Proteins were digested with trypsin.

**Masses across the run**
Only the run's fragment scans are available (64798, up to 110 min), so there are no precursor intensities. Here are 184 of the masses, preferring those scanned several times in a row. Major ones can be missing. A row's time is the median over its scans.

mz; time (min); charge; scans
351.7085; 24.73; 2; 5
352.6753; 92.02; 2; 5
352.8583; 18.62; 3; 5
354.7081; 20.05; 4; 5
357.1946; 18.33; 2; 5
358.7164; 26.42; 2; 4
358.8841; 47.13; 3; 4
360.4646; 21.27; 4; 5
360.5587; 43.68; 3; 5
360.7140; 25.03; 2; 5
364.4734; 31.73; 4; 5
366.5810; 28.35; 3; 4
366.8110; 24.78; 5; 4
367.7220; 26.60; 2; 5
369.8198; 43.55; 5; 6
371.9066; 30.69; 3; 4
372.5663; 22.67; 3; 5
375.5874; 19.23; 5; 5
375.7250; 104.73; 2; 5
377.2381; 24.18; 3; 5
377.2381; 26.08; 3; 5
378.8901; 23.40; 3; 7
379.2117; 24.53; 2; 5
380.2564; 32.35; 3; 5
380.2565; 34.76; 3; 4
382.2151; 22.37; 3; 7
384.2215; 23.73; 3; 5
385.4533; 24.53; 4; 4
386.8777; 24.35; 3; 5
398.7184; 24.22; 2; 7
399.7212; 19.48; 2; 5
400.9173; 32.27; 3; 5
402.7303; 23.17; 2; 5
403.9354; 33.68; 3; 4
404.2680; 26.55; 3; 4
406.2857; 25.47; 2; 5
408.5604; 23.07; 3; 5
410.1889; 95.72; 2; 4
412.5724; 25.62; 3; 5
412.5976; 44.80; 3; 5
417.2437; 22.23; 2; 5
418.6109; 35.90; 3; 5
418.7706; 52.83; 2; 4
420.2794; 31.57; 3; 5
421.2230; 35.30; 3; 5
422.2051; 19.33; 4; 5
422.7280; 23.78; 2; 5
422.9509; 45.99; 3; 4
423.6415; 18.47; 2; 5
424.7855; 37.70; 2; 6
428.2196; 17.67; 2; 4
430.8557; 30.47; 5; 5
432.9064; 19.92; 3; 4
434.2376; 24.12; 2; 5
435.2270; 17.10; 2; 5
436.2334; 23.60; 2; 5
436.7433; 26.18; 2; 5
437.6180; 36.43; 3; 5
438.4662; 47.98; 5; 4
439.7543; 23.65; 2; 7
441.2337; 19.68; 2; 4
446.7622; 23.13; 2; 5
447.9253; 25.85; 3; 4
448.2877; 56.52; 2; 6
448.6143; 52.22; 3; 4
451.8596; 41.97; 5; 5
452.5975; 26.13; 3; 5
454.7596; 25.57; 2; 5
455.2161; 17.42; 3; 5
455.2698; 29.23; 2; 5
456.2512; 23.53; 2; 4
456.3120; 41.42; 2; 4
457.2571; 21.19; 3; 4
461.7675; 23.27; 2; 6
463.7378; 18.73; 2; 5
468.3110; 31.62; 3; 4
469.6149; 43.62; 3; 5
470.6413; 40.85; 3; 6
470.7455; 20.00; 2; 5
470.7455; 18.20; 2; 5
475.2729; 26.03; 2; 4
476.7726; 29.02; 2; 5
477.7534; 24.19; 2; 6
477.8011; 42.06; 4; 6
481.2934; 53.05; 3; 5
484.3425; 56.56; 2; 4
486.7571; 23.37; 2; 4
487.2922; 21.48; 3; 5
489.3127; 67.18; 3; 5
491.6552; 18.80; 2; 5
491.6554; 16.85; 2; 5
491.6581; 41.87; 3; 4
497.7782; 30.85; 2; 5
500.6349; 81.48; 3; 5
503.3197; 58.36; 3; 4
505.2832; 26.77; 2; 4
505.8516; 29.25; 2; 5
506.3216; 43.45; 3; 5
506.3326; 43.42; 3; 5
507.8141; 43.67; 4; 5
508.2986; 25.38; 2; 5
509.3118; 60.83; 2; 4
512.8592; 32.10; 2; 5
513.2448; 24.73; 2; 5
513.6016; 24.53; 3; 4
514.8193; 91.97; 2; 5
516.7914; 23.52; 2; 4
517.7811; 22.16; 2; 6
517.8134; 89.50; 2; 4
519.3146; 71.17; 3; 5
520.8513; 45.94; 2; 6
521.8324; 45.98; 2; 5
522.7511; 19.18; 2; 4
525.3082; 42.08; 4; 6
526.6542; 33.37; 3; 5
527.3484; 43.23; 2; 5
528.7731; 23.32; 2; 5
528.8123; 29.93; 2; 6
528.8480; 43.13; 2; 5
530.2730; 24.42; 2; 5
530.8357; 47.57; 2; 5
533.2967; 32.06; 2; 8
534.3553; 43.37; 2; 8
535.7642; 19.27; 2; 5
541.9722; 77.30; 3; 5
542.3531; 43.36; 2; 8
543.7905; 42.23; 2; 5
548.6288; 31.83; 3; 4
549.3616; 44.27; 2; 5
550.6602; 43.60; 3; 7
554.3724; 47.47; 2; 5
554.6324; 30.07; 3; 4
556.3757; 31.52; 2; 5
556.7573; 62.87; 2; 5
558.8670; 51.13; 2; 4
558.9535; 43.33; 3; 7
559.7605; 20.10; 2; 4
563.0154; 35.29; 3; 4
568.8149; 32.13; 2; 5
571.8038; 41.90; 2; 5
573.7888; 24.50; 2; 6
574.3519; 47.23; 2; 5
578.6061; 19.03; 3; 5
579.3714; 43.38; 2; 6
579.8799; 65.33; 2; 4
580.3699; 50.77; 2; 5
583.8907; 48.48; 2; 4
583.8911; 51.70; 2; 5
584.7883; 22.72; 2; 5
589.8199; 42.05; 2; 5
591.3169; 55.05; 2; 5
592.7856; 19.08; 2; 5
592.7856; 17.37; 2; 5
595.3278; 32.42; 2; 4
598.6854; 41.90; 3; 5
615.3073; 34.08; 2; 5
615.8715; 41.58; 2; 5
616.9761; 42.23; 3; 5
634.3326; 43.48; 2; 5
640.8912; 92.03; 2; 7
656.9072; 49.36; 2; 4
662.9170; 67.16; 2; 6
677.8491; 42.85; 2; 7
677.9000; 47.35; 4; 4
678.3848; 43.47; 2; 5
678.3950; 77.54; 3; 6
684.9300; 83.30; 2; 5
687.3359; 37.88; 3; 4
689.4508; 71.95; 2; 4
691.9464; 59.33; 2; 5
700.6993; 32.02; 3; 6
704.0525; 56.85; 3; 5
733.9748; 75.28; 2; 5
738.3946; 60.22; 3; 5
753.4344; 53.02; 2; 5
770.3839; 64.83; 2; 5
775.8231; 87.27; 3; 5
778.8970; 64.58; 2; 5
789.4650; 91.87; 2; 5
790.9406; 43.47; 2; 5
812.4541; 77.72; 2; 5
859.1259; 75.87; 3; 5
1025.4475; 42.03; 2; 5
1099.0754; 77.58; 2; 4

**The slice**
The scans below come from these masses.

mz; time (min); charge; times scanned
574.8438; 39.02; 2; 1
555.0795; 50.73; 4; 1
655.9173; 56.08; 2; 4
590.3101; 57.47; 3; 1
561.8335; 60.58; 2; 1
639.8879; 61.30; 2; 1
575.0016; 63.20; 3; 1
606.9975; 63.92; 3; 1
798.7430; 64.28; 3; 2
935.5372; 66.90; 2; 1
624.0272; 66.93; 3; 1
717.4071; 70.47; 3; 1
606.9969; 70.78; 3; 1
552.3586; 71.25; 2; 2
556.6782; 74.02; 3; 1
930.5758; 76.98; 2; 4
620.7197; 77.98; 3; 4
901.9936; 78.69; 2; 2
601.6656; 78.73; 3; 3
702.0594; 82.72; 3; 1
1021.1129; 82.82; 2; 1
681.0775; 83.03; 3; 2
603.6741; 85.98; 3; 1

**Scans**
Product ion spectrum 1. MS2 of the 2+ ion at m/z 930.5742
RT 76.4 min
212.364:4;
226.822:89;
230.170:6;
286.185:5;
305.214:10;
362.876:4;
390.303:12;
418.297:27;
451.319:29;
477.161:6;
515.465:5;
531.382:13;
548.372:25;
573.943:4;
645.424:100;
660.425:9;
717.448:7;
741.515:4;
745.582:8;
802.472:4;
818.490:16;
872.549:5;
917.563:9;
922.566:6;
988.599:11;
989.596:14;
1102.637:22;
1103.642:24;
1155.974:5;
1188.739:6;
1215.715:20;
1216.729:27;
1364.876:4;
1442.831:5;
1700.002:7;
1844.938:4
Interpreted peaks: cleaved tag at 305.214 | a1 at 390.303 | b1 at 418.297 | y1 at 451.319 | b2 at 531.382 | y2 at 548.372 | y3 at 645.424 | b3 at 660.425 | b4 at 717.448 | b5 at 818.490 | y5 at 872.549 | b6 at 917.563 | b7 at 988.599 | b8 at 1102.637 | b8 M+1 at 1103.642 | b9 at 1215.715 | y11 at 1442.831
Top hit: (tmtpro)-ILEGTVANLPPK(tmtpro)
P(correct): 99%

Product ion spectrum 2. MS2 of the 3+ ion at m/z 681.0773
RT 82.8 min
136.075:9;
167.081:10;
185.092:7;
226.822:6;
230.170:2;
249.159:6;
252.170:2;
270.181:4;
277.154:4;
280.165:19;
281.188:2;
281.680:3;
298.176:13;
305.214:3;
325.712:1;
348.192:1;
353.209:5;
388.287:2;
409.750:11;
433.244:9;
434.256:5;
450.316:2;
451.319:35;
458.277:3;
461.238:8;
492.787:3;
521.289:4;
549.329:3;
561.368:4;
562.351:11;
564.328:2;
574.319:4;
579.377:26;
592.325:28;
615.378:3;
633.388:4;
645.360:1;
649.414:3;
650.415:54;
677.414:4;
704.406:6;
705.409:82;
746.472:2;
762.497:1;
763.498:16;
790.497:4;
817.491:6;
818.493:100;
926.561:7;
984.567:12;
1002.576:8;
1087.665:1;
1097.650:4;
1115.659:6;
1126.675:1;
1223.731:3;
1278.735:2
Interpreted peaks: imm Y at 136.075 | int. PS-H2O at 167.081 | int. PS at 185.092 | int. LY-CO at 249.159 | int. LY at 277.154 | int. IPS-H2O at 280.165 | y2-NH3^2 at 281.680 | int. IPS at 298.176 | cleaved tag at 305.214 | y3^2 at 325.712 | int. YIA at 348.192 | b1 at 434.256 | y1 at 451.319 | int. PSLY at 461.238 | b2 at 521.289 | y2-H2O at 561.368 | y2-NH3 at 562.351 | a3 at 564.328 | b3-H2O at 574.319 | y2 at 579.377 | b3 at 592.325 | y3-NH3 at 633.388 | int. PSLYIA at 645.360 | y3 at 650.415 | a4 at 677.414 | b4 at 705.409 | y4-NH3 at 746.472 | y4 at 763.498 | a5 at 790.497 | b5 at 818.493 | y5 at 926.561 | b7-H2O at 984.567 | b7 at 1002.576 | a8 at 1087.665 | b8-H2O at 1097.650 | b8 at 1115.659 | y7 at 1126.675 | y8 at 1223.731 | b9 at 1278.735
Top hit: (tmtpro)-ESAIIPSLYIAQK(tmtpro)
P(correct): 99%

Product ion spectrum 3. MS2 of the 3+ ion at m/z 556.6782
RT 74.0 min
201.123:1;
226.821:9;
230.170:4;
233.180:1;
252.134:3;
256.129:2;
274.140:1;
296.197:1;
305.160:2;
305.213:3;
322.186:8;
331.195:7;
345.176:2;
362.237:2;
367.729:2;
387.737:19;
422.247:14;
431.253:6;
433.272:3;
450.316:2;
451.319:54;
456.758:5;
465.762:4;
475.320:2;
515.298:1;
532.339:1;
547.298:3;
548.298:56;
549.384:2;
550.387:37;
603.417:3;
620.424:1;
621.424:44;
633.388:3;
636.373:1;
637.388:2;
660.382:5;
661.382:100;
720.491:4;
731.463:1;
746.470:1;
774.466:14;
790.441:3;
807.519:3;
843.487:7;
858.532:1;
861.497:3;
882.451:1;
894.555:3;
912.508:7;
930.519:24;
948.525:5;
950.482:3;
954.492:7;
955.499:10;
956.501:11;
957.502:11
Interpreted peaks: int. LS at 201.123 | int. SSV-H2O at 256.129 | int. SSV at 274.140 | cleaved tag at 305.213 | int. SSVA at 345.176 | b1 at 362.237 | b2 at 433.272 | y1 at 451.319 | b3 at 548.298 | y2 at 550.387 | y3-H2O at 603.417 | y3 at 621.424 | a4 at 633.388 | b4 at 661.382 | y4 at 720.491 | a5 at 746.470 | b5 at 774.466 | y5 at 807.519 | b6-H2O at 843.487 | b6 at 861.497 | y6 at 894.555 | b7-H2O at 930.519 | b7 at 948.525
Top hit: (tmtpro)-GADILSSVAVK(tmtpro)
P(correct): 99%

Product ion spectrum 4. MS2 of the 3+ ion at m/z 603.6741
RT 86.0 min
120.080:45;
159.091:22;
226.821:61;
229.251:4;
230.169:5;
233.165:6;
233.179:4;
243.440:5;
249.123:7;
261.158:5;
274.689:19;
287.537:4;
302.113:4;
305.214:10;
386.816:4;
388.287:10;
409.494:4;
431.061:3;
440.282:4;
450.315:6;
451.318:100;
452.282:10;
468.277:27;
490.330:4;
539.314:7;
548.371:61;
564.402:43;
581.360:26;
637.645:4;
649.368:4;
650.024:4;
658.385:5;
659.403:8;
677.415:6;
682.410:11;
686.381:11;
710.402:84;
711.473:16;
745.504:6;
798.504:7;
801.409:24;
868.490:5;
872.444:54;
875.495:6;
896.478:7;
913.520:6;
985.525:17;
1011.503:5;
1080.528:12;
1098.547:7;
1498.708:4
Interpreted peaks: imm F at 120.080 | int. IF-CO at 233.165 | int. IF at 261.158 | y2^2 at 274.689 | cleaved tag at 305.214 | y1 at 451.318 | b1 at 452.282 | b2 at 539.314 | y2 at 548.371 | a3 at 658.385 | y3-H2O at 659.403 | y3 at 677.415 | b3 at 686.381 | b4 at 801.409 | b5 at 872.444 | b6 at 985.525
Top hit: (tmtpro)-FSFDAIFEPK(tmtpro)
P(correct): 99%

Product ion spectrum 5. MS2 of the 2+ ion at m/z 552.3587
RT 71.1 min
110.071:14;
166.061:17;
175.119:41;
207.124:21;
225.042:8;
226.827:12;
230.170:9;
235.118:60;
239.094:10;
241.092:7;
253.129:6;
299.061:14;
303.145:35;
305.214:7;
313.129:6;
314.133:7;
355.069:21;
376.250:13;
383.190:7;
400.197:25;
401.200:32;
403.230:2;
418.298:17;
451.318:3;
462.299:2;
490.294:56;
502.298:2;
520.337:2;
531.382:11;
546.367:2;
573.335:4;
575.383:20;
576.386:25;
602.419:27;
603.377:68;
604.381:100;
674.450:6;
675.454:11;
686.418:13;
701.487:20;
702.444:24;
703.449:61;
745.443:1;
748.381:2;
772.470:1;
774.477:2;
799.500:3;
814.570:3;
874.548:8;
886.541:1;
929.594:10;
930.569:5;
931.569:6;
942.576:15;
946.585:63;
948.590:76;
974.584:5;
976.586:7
Interpreted peaks: y1 at 175.119 | cleaved tag at 305.214 | y3 at 403.230 | b1 at 418.298 | y4 at 502.298 | b2 at 531.382 | y5 at 573.335 | b3 at 602.419 | y6 at 686.418 | b4 at 701.487 | b5 at 814.570 | b6 at 929.594
Top hit: (tmtpro)-IIAVIDR
P(correct): 90%
Likely interfering peptide: (tmtpro)-ANLVPHF (2+), giving y2 at 303.145 | y3 at 400.197 | b2 at 490.294 | b3 at 603.377 | b4 at 702.444 | b5 at 799.500

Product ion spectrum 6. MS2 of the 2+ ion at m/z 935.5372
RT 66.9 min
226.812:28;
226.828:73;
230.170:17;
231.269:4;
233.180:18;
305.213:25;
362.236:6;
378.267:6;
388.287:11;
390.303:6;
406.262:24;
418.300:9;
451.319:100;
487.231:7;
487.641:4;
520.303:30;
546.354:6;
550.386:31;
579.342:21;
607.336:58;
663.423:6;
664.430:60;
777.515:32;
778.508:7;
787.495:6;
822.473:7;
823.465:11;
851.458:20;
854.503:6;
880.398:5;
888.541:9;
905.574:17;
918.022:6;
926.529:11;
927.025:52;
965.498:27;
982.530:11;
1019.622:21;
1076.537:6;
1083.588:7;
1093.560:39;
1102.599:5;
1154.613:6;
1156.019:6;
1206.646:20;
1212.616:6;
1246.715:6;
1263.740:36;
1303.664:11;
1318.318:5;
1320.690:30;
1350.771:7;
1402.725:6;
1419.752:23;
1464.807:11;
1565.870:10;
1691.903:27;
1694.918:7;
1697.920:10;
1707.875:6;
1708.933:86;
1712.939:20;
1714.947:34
Interpreted peaks: cleaved tag at 305.213 | a1 at 378.267 | b1 at 406.262 | y1 at 451.319 | int. PFNQ at 487.231 | b2 at 520.303 | y2 at 550.386 | a3 at 579.342 | b3 at 607.336 | y3 at 664.430 | y4 at 777.515 | a5 at 823.465 | b5 at 851.458 | y5-NH3 at 888.541 | y5 at 905.574 | parent-H2O^2 at 926.529 | parent-NH3^2 at 927.025 | b6 at 965.498 | y6 at 1019.622 | b7-NH3 at 1076.537 | b7 at 1093.560 | b8 at 1206.646 | y8-NH3 at 1246.715 | y8 at 1263.740 | b9-NH3 at 1303.664 | b9 at 1320.690 | y9 at 1350.771 | b10-NH3 at 1402.725 | b10 at 1419.752 | y10 at 1464.807
Top hit: (tmtpro)-TNSPFNQLNVK(tmtpro)
P(correct): 99%

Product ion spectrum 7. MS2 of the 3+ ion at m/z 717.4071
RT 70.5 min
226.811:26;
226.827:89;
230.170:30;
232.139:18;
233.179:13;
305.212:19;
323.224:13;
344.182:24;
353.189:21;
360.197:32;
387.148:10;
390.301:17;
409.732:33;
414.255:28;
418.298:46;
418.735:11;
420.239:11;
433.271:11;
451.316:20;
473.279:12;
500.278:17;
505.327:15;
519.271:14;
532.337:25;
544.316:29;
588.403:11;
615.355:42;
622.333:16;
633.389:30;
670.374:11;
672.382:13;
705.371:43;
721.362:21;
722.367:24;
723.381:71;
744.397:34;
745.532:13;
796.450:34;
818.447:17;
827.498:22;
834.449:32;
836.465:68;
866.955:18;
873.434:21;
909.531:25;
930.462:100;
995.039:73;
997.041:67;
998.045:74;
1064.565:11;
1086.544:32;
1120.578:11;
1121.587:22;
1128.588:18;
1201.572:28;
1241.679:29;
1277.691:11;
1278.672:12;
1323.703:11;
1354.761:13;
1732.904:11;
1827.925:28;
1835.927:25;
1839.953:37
Interpreted peaks: cleaved tag at 305.212 | a1 at 390.301 | y4^2 at 414.255 | b1 at 418.298 | y6^2 at 500.278 | b2 at 505.327 | b3 at 633.389 | b4 at 796.450 | y4 at 827.498 | y12^2 at 866.955 | b5 at 909.531 | y7 at 1128.588 | y8 at 1241.679 | b9 at 1323.703 | y9 at 1354.761 | y12 at 1732.904
Top hit: (tmtpro)-LSQYILEGDK(tmtpro)GYR
P(correct): 99%
Likely interfering peptide: (tmtpro)-DTTTIIDGVGEEAAIQGR (3+), giving y2 at 232.139 | y3 at 360.197 | y4 at 473.279 | y5 at 544.316 | y6 at 615.355 | b3 at 622.333 | b4 at 723.381 | y7 at 744.397 | b5 at 836.465 | y8 at 873.434 | y9 at 930.462 | y11 at 1086.544 | b8 at 1121.587 | y12 at 1201.572 | b10 at 1277.691

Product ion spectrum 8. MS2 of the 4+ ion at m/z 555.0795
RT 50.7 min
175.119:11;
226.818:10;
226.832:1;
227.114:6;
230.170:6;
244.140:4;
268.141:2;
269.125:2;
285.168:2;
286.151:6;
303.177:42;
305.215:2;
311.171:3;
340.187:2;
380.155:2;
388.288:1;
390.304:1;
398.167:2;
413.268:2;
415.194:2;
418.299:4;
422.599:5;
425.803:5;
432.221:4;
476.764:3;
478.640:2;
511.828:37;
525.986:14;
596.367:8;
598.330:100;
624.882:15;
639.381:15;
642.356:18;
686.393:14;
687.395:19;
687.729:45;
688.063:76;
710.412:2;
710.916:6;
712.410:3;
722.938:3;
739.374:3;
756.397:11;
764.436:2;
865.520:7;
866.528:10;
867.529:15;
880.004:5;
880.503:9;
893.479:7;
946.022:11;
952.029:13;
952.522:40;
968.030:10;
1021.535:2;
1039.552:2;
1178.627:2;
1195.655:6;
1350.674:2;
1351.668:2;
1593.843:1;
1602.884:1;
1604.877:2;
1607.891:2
Interpreted peaks: y1 at 175.119 | int. SR at 244.140 | y2-H2O at 285.168 | y2-NH3 at 286.151 | y2 at 303.177 | cleaved tag at 305.215 | int. PVN at 311.171 | int. PLE at 340.187 | a1 at 390.304 | y3-NH3 at 415.194 | b1 at 418.299 | b6^3 at 422.599 | b2^2 at 425.803 | y3 at 432.221 | y8^2 at 476.764 | b4^2 at 511.828 | b9^3 at 525.986 | y10^2 at 598.330 | b6-NH3^2 at 624.882 | y5 at 642.356 | b8-NH3^2 at 722.938 | y6-NH3 at 739.374 | y6 at 756.397 | y8 at 952.522 | y10-NH3 at 1178.627 | y10 at 1195.655 | y12-NH3 at 1350.674 | y12-NH3 M+1 at 1351.668
Top hit: (tmtpro)-LK(tmtpro)GDSRPVNPLEQR
P(correct): 99%

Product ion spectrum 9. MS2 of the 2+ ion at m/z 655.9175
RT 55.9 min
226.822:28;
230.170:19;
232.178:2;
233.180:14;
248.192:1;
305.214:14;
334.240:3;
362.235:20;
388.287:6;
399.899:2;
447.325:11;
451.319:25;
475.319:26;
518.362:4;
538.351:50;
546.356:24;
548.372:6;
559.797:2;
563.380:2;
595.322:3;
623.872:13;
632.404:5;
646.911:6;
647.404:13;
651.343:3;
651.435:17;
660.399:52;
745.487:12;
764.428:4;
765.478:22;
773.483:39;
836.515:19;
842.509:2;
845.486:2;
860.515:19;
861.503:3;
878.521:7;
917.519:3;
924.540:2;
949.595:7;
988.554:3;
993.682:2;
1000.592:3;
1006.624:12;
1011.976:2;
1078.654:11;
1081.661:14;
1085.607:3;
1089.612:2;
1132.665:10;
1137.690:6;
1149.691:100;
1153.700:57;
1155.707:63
Interpreted peaks: cleaved tag at 305.214 | a1 at 334.240 | b1 at 362.235 | a2 at 447.325 | y1 at 451.319 | b2 at 475.319 | a3 at 518.362 | y2 at 538.351 | b3 at 546.356 | a4 at 632.404 | parent-H2O^2 at 646.911 | parent-NH3^2 at 647.404 | y3 at 651.435 | b4 at 660.399 | a5 at 745.487 | y4 at 765.478 | b5 at 773.483 | y5 at 836.515 | b6-H2O at 842.509 | b6 at 860.515 | y6 at 949.595
Top hit: (tmtpro)-GLANISK(tmtpro)
P(correct): 99%

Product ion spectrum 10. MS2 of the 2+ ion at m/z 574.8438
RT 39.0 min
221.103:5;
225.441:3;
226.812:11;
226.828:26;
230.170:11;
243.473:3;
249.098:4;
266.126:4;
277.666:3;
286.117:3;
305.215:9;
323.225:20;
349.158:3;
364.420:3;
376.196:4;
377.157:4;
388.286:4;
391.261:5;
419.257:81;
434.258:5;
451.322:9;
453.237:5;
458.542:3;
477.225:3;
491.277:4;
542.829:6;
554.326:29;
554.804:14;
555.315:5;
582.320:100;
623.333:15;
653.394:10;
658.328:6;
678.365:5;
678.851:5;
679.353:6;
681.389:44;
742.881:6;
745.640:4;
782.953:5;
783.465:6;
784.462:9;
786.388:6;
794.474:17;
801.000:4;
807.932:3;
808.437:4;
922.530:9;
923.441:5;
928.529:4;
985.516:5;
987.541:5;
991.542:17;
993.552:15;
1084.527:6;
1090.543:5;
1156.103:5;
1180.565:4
Interpreted peaks: -
Top hit: no confident match

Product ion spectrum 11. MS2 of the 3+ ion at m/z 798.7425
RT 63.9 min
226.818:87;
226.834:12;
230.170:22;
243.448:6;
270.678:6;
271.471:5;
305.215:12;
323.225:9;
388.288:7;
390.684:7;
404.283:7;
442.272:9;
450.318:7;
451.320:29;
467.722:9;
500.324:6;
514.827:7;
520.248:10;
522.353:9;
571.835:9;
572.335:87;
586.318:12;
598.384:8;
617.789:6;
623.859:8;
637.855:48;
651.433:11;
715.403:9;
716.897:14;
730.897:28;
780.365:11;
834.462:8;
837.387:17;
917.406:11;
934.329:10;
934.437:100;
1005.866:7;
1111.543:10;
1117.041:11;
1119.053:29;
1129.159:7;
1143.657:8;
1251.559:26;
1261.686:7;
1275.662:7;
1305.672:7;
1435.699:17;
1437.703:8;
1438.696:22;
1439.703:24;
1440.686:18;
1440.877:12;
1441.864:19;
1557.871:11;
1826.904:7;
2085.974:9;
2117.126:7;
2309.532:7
Interpreted peaks: cleaved tag at 305.215 | y8^2 at 390.684 | y10^2 at 467.722 | b4^2 at 514.827 | y6 at 520.248 | b5^2 at 572.335 | b6^2 at 637.855 | b7^2 at 730.897 | y8 at 780.365 | y9 at 837.387 | y10-NH3 at 917.406 | y10 at 934.437 | b5 at 1143.657 | y12 at 1251.559
Top hit: (tmtpro)-K(tmtpro)AGYDMWPGPYGSGGSR
P(correct): 90%

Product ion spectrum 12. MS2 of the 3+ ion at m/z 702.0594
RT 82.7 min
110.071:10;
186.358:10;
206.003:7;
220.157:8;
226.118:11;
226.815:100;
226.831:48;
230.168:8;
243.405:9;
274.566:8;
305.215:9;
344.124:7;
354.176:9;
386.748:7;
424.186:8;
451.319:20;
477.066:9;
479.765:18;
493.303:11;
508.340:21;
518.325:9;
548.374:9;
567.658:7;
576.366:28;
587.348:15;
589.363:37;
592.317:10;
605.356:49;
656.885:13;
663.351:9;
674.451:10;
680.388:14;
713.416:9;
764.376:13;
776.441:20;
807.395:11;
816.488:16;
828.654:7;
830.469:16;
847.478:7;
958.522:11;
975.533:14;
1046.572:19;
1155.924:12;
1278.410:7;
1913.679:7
Interpreted peaks: cleaved tag at 305.215 | int. PQQ at 354.176 | b3 at 518.325 | b4-H2O at 587.348 | y5 at 592.317 | b4 at 605.356 | y6 at 663.351 | y7 at 776.441 | b6 at 830.469 | y8 at 847.478 | b7 at 958.522 | y9 at 975.533 | y10 at 1046.572
Top hit: (tmtpro)-GGVSPQQVAQAIAFAQAR isolated at M+1
P(correct): 99%

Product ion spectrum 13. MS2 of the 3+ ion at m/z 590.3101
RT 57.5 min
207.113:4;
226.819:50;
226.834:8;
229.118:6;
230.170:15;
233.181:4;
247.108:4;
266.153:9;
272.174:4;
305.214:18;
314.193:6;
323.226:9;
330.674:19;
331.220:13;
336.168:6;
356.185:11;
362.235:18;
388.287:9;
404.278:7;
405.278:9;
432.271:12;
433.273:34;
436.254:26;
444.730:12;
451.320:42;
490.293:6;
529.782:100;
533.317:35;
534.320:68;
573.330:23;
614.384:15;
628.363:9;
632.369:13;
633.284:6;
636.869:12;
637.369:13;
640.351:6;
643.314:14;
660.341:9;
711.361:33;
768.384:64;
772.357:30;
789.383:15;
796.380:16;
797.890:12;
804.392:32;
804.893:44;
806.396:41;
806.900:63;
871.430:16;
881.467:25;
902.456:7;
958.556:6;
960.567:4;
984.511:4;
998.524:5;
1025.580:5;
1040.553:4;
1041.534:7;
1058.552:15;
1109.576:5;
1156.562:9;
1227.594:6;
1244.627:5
Interpreted peaks: y4^2 at 266.153 | cleaved tag at 305.214 | y2-NH3 at 314.193 | y5^2 at 330.674 | y2 at 331.220 | b1 at 362.235 | y7^2 at 444.730 | y9^2 at 529.782 | y5-NH3 at 643.314 | y5 at 660.341 | b4 at 711.361 | b5 at 768.384 | y6-NH3 at 772.357 | y6 at 789.383 | y7-NH3 at 871.430 | b6 at 881.467 | y8-NH3 at 984.511 | y9-H2O at 1040.553 | y9-NH3 at 1041.534 | y9 at 1058.552 | b8 at 1109.576 | y10-NH3 at 1156.562 | y11-NH3 at 1227.594 | y11 at 1244.627
Top hit: (tmtpro)-GYAN(deam)GLVEEAERR
P(correct): 99%

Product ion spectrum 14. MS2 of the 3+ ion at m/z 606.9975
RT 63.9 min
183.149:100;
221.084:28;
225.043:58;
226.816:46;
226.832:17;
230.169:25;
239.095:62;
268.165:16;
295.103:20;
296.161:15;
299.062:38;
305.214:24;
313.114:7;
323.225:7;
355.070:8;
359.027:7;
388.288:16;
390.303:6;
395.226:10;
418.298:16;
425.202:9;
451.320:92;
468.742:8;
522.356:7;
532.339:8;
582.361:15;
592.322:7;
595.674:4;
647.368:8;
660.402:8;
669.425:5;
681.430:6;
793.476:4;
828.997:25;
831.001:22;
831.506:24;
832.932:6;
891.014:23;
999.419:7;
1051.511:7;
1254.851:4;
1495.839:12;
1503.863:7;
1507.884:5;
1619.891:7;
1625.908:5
Interpreted peaks: cleaved tag at 305.214 | a1 at 390.303 | b1 at 418.298 | y1 at 451.320 | b2 at 532.339 | y2 at 582.361 | b3 at 660.402 | y3 at 681.430
Top hit: (tmtpro)-LNQEM(ox)MAVMK(tmtpro)
P(correct): 90%
Lower-ranked matches: (tmtpro)-LNQEMM(ox)AVMK(tmtpro) 5%

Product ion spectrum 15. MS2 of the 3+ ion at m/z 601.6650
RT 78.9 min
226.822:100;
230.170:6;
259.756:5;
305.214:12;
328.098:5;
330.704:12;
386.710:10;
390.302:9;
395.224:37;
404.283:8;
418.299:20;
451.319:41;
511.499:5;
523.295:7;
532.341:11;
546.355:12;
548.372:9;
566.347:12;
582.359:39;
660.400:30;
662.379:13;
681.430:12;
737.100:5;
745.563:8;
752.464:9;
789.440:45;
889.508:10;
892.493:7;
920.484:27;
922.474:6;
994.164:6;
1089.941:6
Against scan 14, the neutral mass is about 16.00 Da lighter. Shared peaks include that scan's b1, b2, b3, y1, y2 and y3.
Interpreted peaks: cleaved tag at 305.214 | a1 at 390.302 | b1 at 418.299 | y1 at 451.319 | b2 at 532.341 | y2 at 582.359 | b3 at 660.400 | y3 at 681.430 | y4 at 752.464 | b4 at 789.440 | a5 at 892.493 | b5 at 920.484
Top hit: (tmtpro)-LNQEMMAVMK(tmtpro)
P(correct): 99%

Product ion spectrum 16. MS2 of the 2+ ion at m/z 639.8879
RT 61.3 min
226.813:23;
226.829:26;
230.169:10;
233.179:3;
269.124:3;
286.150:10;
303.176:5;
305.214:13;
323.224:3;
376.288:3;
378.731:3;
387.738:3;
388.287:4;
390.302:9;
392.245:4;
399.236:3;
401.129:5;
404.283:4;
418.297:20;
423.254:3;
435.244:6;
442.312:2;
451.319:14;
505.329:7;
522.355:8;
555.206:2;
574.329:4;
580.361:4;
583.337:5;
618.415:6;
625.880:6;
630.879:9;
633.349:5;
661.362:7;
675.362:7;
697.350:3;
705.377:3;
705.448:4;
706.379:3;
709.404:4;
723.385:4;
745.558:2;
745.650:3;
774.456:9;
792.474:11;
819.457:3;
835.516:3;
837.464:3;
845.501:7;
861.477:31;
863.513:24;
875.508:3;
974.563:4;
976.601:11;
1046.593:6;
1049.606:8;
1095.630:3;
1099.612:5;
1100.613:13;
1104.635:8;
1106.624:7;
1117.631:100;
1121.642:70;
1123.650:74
Interpreted peaks: y2-NH3 at 286.150 | y2 at 303.176 | cleaved tag at 305.214 | a1 at 390.302 | y3-NH3 at 399.236 | b1 at 418.297 | b2 at 505.329 | y5 at 574.329 | b3 at 618.415 | parent-H2O^2 at 630.879 | y6 at 661.362 | b4 at 705.448 | b5 at 792.474 | a6 at 835.516 | b6-H2O at 845.501 | y8 at 861.477 | b6 at 863.513 | b7 at 976.601
Top hit: (tmtpro)-ISLSSAIQR
P(correct): 75%
Lower-ranked matches: (tmtpro)-ISISSAIQR 25%

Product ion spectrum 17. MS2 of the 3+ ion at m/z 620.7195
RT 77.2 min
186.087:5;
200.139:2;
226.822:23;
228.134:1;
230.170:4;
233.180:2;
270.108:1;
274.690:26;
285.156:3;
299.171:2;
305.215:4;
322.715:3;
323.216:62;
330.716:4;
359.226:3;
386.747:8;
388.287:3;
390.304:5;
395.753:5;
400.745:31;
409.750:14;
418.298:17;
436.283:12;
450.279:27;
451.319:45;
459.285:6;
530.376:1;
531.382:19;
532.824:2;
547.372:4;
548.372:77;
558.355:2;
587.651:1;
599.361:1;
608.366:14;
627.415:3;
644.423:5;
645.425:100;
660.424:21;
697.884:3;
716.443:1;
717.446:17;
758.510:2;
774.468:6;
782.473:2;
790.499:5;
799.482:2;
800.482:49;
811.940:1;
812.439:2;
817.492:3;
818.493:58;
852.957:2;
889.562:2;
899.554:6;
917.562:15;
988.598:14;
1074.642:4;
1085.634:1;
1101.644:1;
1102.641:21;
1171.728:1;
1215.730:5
Same neutral mass as scan 1, at another charge. Shared peaks include scan 1's b5, b6, b7, b8, b9, y1, y2 and y3.
Interpreted peaks: int. AN at 186.087 | int. NL-CO at 200.139 | int. NL at 228.134 | y2^2 at 274.690 | int. VAN at 285.156 | int. ANL at 299.171 | cleaved tag at 305.215 | y3^2 at 323.216 | a1 at 390.304 | b1 at 418.298 | y1 at 451.319 | b2 at 531.382 | y2 at 548.372 | y3-H2O at 627.415 | y3 at 645.425 | b3 at 660.424 | b4 at 717.446 | y4 at 758.510 | a5 at 790.499 | b5-H2O at 800.482 | b5 at 818.493 | a6 at 889.562 | b6-H2O at 899.554 | b6 at 917.562 | b7 at 988.598 | a8 at 1074.642 | b8 at 1102.641 | b9 at 1215.730
Top hit: (tmtpro)-ILEGTVANLPPK(tmtpro)
P(correct): 99%

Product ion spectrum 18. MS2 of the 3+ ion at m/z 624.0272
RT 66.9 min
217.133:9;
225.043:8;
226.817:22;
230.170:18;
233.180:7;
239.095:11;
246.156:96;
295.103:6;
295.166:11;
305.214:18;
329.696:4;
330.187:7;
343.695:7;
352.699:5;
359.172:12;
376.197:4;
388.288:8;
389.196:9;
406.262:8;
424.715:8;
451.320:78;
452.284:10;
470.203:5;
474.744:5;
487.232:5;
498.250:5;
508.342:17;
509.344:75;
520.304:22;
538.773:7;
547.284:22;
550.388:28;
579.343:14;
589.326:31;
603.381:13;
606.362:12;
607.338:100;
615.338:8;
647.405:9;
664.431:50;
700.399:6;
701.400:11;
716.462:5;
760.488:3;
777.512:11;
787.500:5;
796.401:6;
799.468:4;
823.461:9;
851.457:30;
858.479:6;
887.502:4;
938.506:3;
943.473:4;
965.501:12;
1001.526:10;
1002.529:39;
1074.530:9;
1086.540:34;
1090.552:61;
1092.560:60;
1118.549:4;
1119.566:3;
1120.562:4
Same neutral mass as scan 6, at another charge and at about the same time. The peaks in common include that scan's b2, b3, b5, b6, y1, y2, y3 and y4.
Interpreted peaks: cleaved tag at 305.214 | int. PFN at 359.172 | b1 at 406.262 | y1 at 451.320 | int. PFNQ at 487.232 | b2 at 520.304 | y2 at 550.388 | a3 at 579.343 | b3-H2O at 589.326 | b3 at 607.338 | y3-NH3 at 647.405 | y3 at 664.431 | y4-NH3 at 760.488 | y4 at 777.512 | a5 at 823.461 | b5 at 851.457 | b6 at 965.501
Top hit: (tmtpro)-TNSPFNQLNVK(tmtpro)
P(correct): 99%
Likely interfering peptide: (tmtpro)-FFTVSDAR (2+), giving y2 at 246.156 | y5 at 547.284 | b3 at 700.399 | b4 at 799.468 | b6 at 1001.526

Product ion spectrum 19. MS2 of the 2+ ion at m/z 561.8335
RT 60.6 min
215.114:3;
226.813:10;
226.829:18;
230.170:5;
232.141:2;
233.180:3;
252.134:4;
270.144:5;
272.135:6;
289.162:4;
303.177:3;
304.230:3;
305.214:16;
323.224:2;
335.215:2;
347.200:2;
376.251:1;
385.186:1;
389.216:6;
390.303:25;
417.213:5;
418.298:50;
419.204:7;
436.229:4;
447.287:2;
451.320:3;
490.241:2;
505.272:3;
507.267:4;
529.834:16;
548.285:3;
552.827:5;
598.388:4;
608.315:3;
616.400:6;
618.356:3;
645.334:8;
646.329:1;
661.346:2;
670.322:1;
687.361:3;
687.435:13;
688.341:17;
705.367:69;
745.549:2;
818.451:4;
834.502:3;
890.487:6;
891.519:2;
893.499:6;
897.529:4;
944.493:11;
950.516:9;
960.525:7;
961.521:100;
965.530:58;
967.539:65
Interpreted peaks: y2-NH3 at 215.114 | y2 at 232.141 | int. PTA-H2O at 252.134 | int. PTA at 270.144 | y3-NH3 at 272.135 | y3 at 289.162 | cleaved tag at 305.214 | a1 at 390.303 | int. PTAF at 417.213 | b1 at 418.298 | y4-NH3 at 419.204 | y4 at 436.229 | y5-NH3 at 490.241 | y5 at 507.267 | parent-H2O^2 at 552.827 | b3-H2O at 598.388 | y6 at 608.315 | b3 at 616.400 | y7-H2O at 687.361 | b4 at 687.435 | y7-NH3 at 688.341 | y7 at 705.367 | b5 at 834.502 | b6 at 891.519
Top hit: (tmtpro)-IPTAFGGR
P(correct): 99%

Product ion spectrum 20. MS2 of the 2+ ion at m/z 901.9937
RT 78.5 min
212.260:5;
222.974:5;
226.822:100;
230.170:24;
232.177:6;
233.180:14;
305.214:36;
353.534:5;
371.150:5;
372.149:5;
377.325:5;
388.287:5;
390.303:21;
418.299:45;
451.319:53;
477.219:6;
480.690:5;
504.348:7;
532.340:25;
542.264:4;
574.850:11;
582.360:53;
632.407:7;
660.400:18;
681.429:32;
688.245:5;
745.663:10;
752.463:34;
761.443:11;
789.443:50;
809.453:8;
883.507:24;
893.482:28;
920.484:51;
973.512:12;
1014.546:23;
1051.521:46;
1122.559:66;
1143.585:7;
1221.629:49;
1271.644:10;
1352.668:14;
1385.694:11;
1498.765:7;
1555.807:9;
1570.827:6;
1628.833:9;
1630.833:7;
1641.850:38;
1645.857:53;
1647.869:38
The same neutral mass as scan 15, in a different charge state and at about the same time. Shared peaks include scan 15's b2, b3, b4, b5, y1, y2, y3 and y4.
Interpreted peaks: cleaved tag at 305.214 | int. NQE at 372.149 | a1 at 390.303 | b1 at 418.299 | y1 at 451.319 | a2 at 504.348 | b2 at 532.340 | y2 at 582.360 | a3 at 632.407 | b3 at 660.400 | y3 at 681.429 | y4 at 752.463 | a4 at 761.443 | b4 at 789.443 | y5 at 883.507 | parent-NH3^2 at 893.482 | b5 at 920.484 | y6 at 1014.546 | b6 at 1051.521 | b7 at 1122.559 | y7 at 1143.585 | b8 at 1221.629 | y8 at 1271.644 | b9 at 1352.668 | y9 at 1385.694
Top hit: (tmtpro)-LNQEMMAVMK(tmtpro)
P(correct): 99%

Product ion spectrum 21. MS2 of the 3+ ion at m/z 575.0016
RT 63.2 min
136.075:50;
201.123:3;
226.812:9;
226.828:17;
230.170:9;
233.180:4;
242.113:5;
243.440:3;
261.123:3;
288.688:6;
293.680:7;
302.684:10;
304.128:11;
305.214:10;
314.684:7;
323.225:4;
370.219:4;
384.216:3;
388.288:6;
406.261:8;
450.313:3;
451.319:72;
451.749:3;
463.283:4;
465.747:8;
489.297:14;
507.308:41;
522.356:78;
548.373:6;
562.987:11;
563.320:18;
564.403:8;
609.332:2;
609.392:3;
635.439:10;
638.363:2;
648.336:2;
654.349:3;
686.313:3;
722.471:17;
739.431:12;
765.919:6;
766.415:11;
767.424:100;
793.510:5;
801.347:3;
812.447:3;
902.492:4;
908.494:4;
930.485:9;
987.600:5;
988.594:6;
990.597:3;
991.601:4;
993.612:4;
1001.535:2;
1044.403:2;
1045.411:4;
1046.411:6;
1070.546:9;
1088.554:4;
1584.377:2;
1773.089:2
Interpreted peaks: imm Y at 136.075 | int. SL at 201.123 | int. PY at 261.123 | cleaved tag at 305.214 | b1 at 406.261 | y1 at 451.319 | b2-H2O at 489.297 | b2 at 507.308 | y2 at 522.356 | y3 at 635.439 | y4 at 722.471 | a4 at 739.431 | b4 at 767.424 | y5 at 793.510 | a5 at 902.492 | b5 at 930.485 | b7-H2O at 1070.546 | b7 at 1088.554
Top hit: (tmtpro)-TTPYYASLAK(tmtpro)
P(correct): 99%

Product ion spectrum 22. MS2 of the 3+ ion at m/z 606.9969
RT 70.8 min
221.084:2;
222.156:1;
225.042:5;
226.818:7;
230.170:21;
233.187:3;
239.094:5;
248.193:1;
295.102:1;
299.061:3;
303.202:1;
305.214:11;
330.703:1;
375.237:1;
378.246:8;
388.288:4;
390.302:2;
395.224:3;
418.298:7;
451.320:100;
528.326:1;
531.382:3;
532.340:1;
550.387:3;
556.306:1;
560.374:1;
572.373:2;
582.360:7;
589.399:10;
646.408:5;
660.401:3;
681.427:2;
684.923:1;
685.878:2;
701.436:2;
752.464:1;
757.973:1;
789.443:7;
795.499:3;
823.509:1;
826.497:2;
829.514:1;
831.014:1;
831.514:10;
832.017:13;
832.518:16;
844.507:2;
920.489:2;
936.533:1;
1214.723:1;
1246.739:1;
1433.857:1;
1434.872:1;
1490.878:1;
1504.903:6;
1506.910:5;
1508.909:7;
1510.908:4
Same precursor as scan 14, but 7 min later. A modification may sit on another residue here, which would move the fragments between the two sites. Recurring here: scan 14's b1, b2, b3, y1, y2 and y3.
Interpreted peaks: cleaved tag at 305.214 | a1 at 390.302 | b1 at 418.298 | y1 at 451.320 | b2 at 532.340 | y2 at 582.360 | b3 at 660.401 | y3 at 681.427 | y4 at 752.464 | b4 at 789.443 | b5 at 920.489
Top hit: (tmtpro)-LNQEMM(ox)AVMK(tmtpro)
P(correct): 90%
Lower-ranked matches: (tmtpro)-LNQEM(ox)MAVMK(tmtpro) 10%

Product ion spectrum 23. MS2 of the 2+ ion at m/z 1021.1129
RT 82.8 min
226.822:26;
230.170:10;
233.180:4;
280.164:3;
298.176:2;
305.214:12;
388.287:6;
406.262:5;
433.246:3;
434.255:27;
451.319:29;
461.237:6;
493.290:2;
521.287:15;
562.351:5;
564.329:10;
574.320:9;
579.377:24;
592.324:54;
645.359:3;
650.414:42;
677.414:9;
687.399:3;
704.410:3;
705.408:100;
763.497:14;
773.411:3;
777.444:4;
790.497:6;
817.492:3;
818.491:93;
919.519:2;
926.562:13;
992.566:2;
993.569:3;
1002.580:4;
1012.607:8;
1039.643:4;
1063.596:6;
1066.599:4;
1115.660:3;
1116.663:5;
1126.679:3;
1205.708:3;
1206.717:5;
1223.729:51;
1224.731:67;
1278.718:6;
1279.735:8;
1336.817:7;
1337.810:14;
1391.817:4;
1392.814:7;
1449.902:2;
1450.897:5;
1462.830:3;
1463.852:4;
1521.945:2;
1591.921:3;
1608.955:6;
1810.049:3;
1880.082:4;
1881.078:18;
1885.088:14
Same neutral mass as scan 2, in a different charge state and at about the same time. Recurring here: that scan's b9, y1, y2, y3, y4, y5, y7 and y8.
Interpreted peaks: int. IPS-H2O at 280.164 | int. IPS at 298.176 | cleaved tag at 305.214 | a1 at 406.262 | b1 at 434.255 | y1 at 451.319 | int. PSLY at 461.237 | a2 at 493.290 | b2 at 521.287 | y2-NH3 at 562.351 | a3 at 564.329 | int. PSLYI at 574.320 | y2 at 579.377 | b3 at 592.324 | int. PSLYIA at 645.359 | y3 at 650.414 | a4 at 677.414 | b4-H2O at 687.399 | b4 at 705.408 | y4 at 763.497 | a5 at 790.497 | b5 at 818.491 | y5 at 926.562 | b7 at 1002.580 | y6 at 1039.643 | b8 at 1115.660 | y7 at 1126.679 | y8-H2O at 1205.708 | y8 at 1223.729 | y8 M+1 at 1224.731 | b9 at 1278.718 | y9 at 1336.817 | b10 at 1391.817 | y10 at 1449.902
Top hit: (tmtpro)-ESAIIPSLYIAQK(tmtpro)
P(correct): 99%

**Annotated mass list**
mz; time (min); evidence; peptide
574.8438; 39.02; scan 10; unknown
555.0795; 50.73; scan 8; (tmtpro)-LK(tmtpro)GDSRPVNPLEQR
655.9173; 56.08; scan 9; (tmtpro)-GLANISK(tmtpro)
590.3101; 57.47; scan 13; (tmtpro)-GYAN(deam)GLVEEAERR
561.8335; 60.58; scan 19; (tmtpro)-IPTAFGGR
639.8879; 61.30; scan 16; (tmtpro)-ISLSSAIQR (I or L uncertain)
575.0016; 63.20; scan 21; (tmtpro)-TTPYYASLAK(tmtpro)
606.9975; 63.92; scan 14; (tmtpro)-LNQEM(ox)MAVMK(tmtpro) (site uncertain)
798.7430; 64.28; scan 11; (tmtpro)-K(tmtpro)AGYDMWPGPYGSGGSR
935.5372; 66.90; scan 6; (tmtpro)-TNSPFNQLNVK(tmtpro)
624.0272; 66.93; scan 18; (tmtpro)-TNSPFNQLNVK(tmtpro)
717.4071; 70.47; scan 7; (tmtpro)-LSQYILEGDK(tmtpro)GYR
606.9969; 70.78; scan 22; (tmtpro)-LNQEMM(ox)AVMK(tmtpro) (site uncertain)
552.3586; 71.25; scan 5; (tmtpro)-IIAVIDR
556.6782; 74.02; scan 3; (tmtpro)-GADILSSVAVK(tmtpro)
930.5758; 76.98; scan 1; (tmtpro)-ILEGTVANLPPK(tmtpro)
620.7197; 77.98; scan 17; (tmtpro)-ILEGTVANLPPK(tmtpro)
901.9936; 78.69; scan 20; (tmtpro)-LNQEMMAVMK(tmtpro)
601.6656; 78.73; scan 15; (tmtpro)-LNQEMMAVMK(tmtpro)
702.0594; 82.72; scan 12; (tmtpro)-GGVSPQQVAQAIAFAQAR isolated at M+1
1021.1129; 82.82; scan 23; (tmtpro)-ESAIIPSLYIAQK(tmtpro)
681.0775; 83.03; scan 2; (tmtpro)-ESAIIPSLYIAQK(tmtpro)
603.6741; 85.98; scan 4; (tmtpro)-FSFDAIFEPK(tmtpro)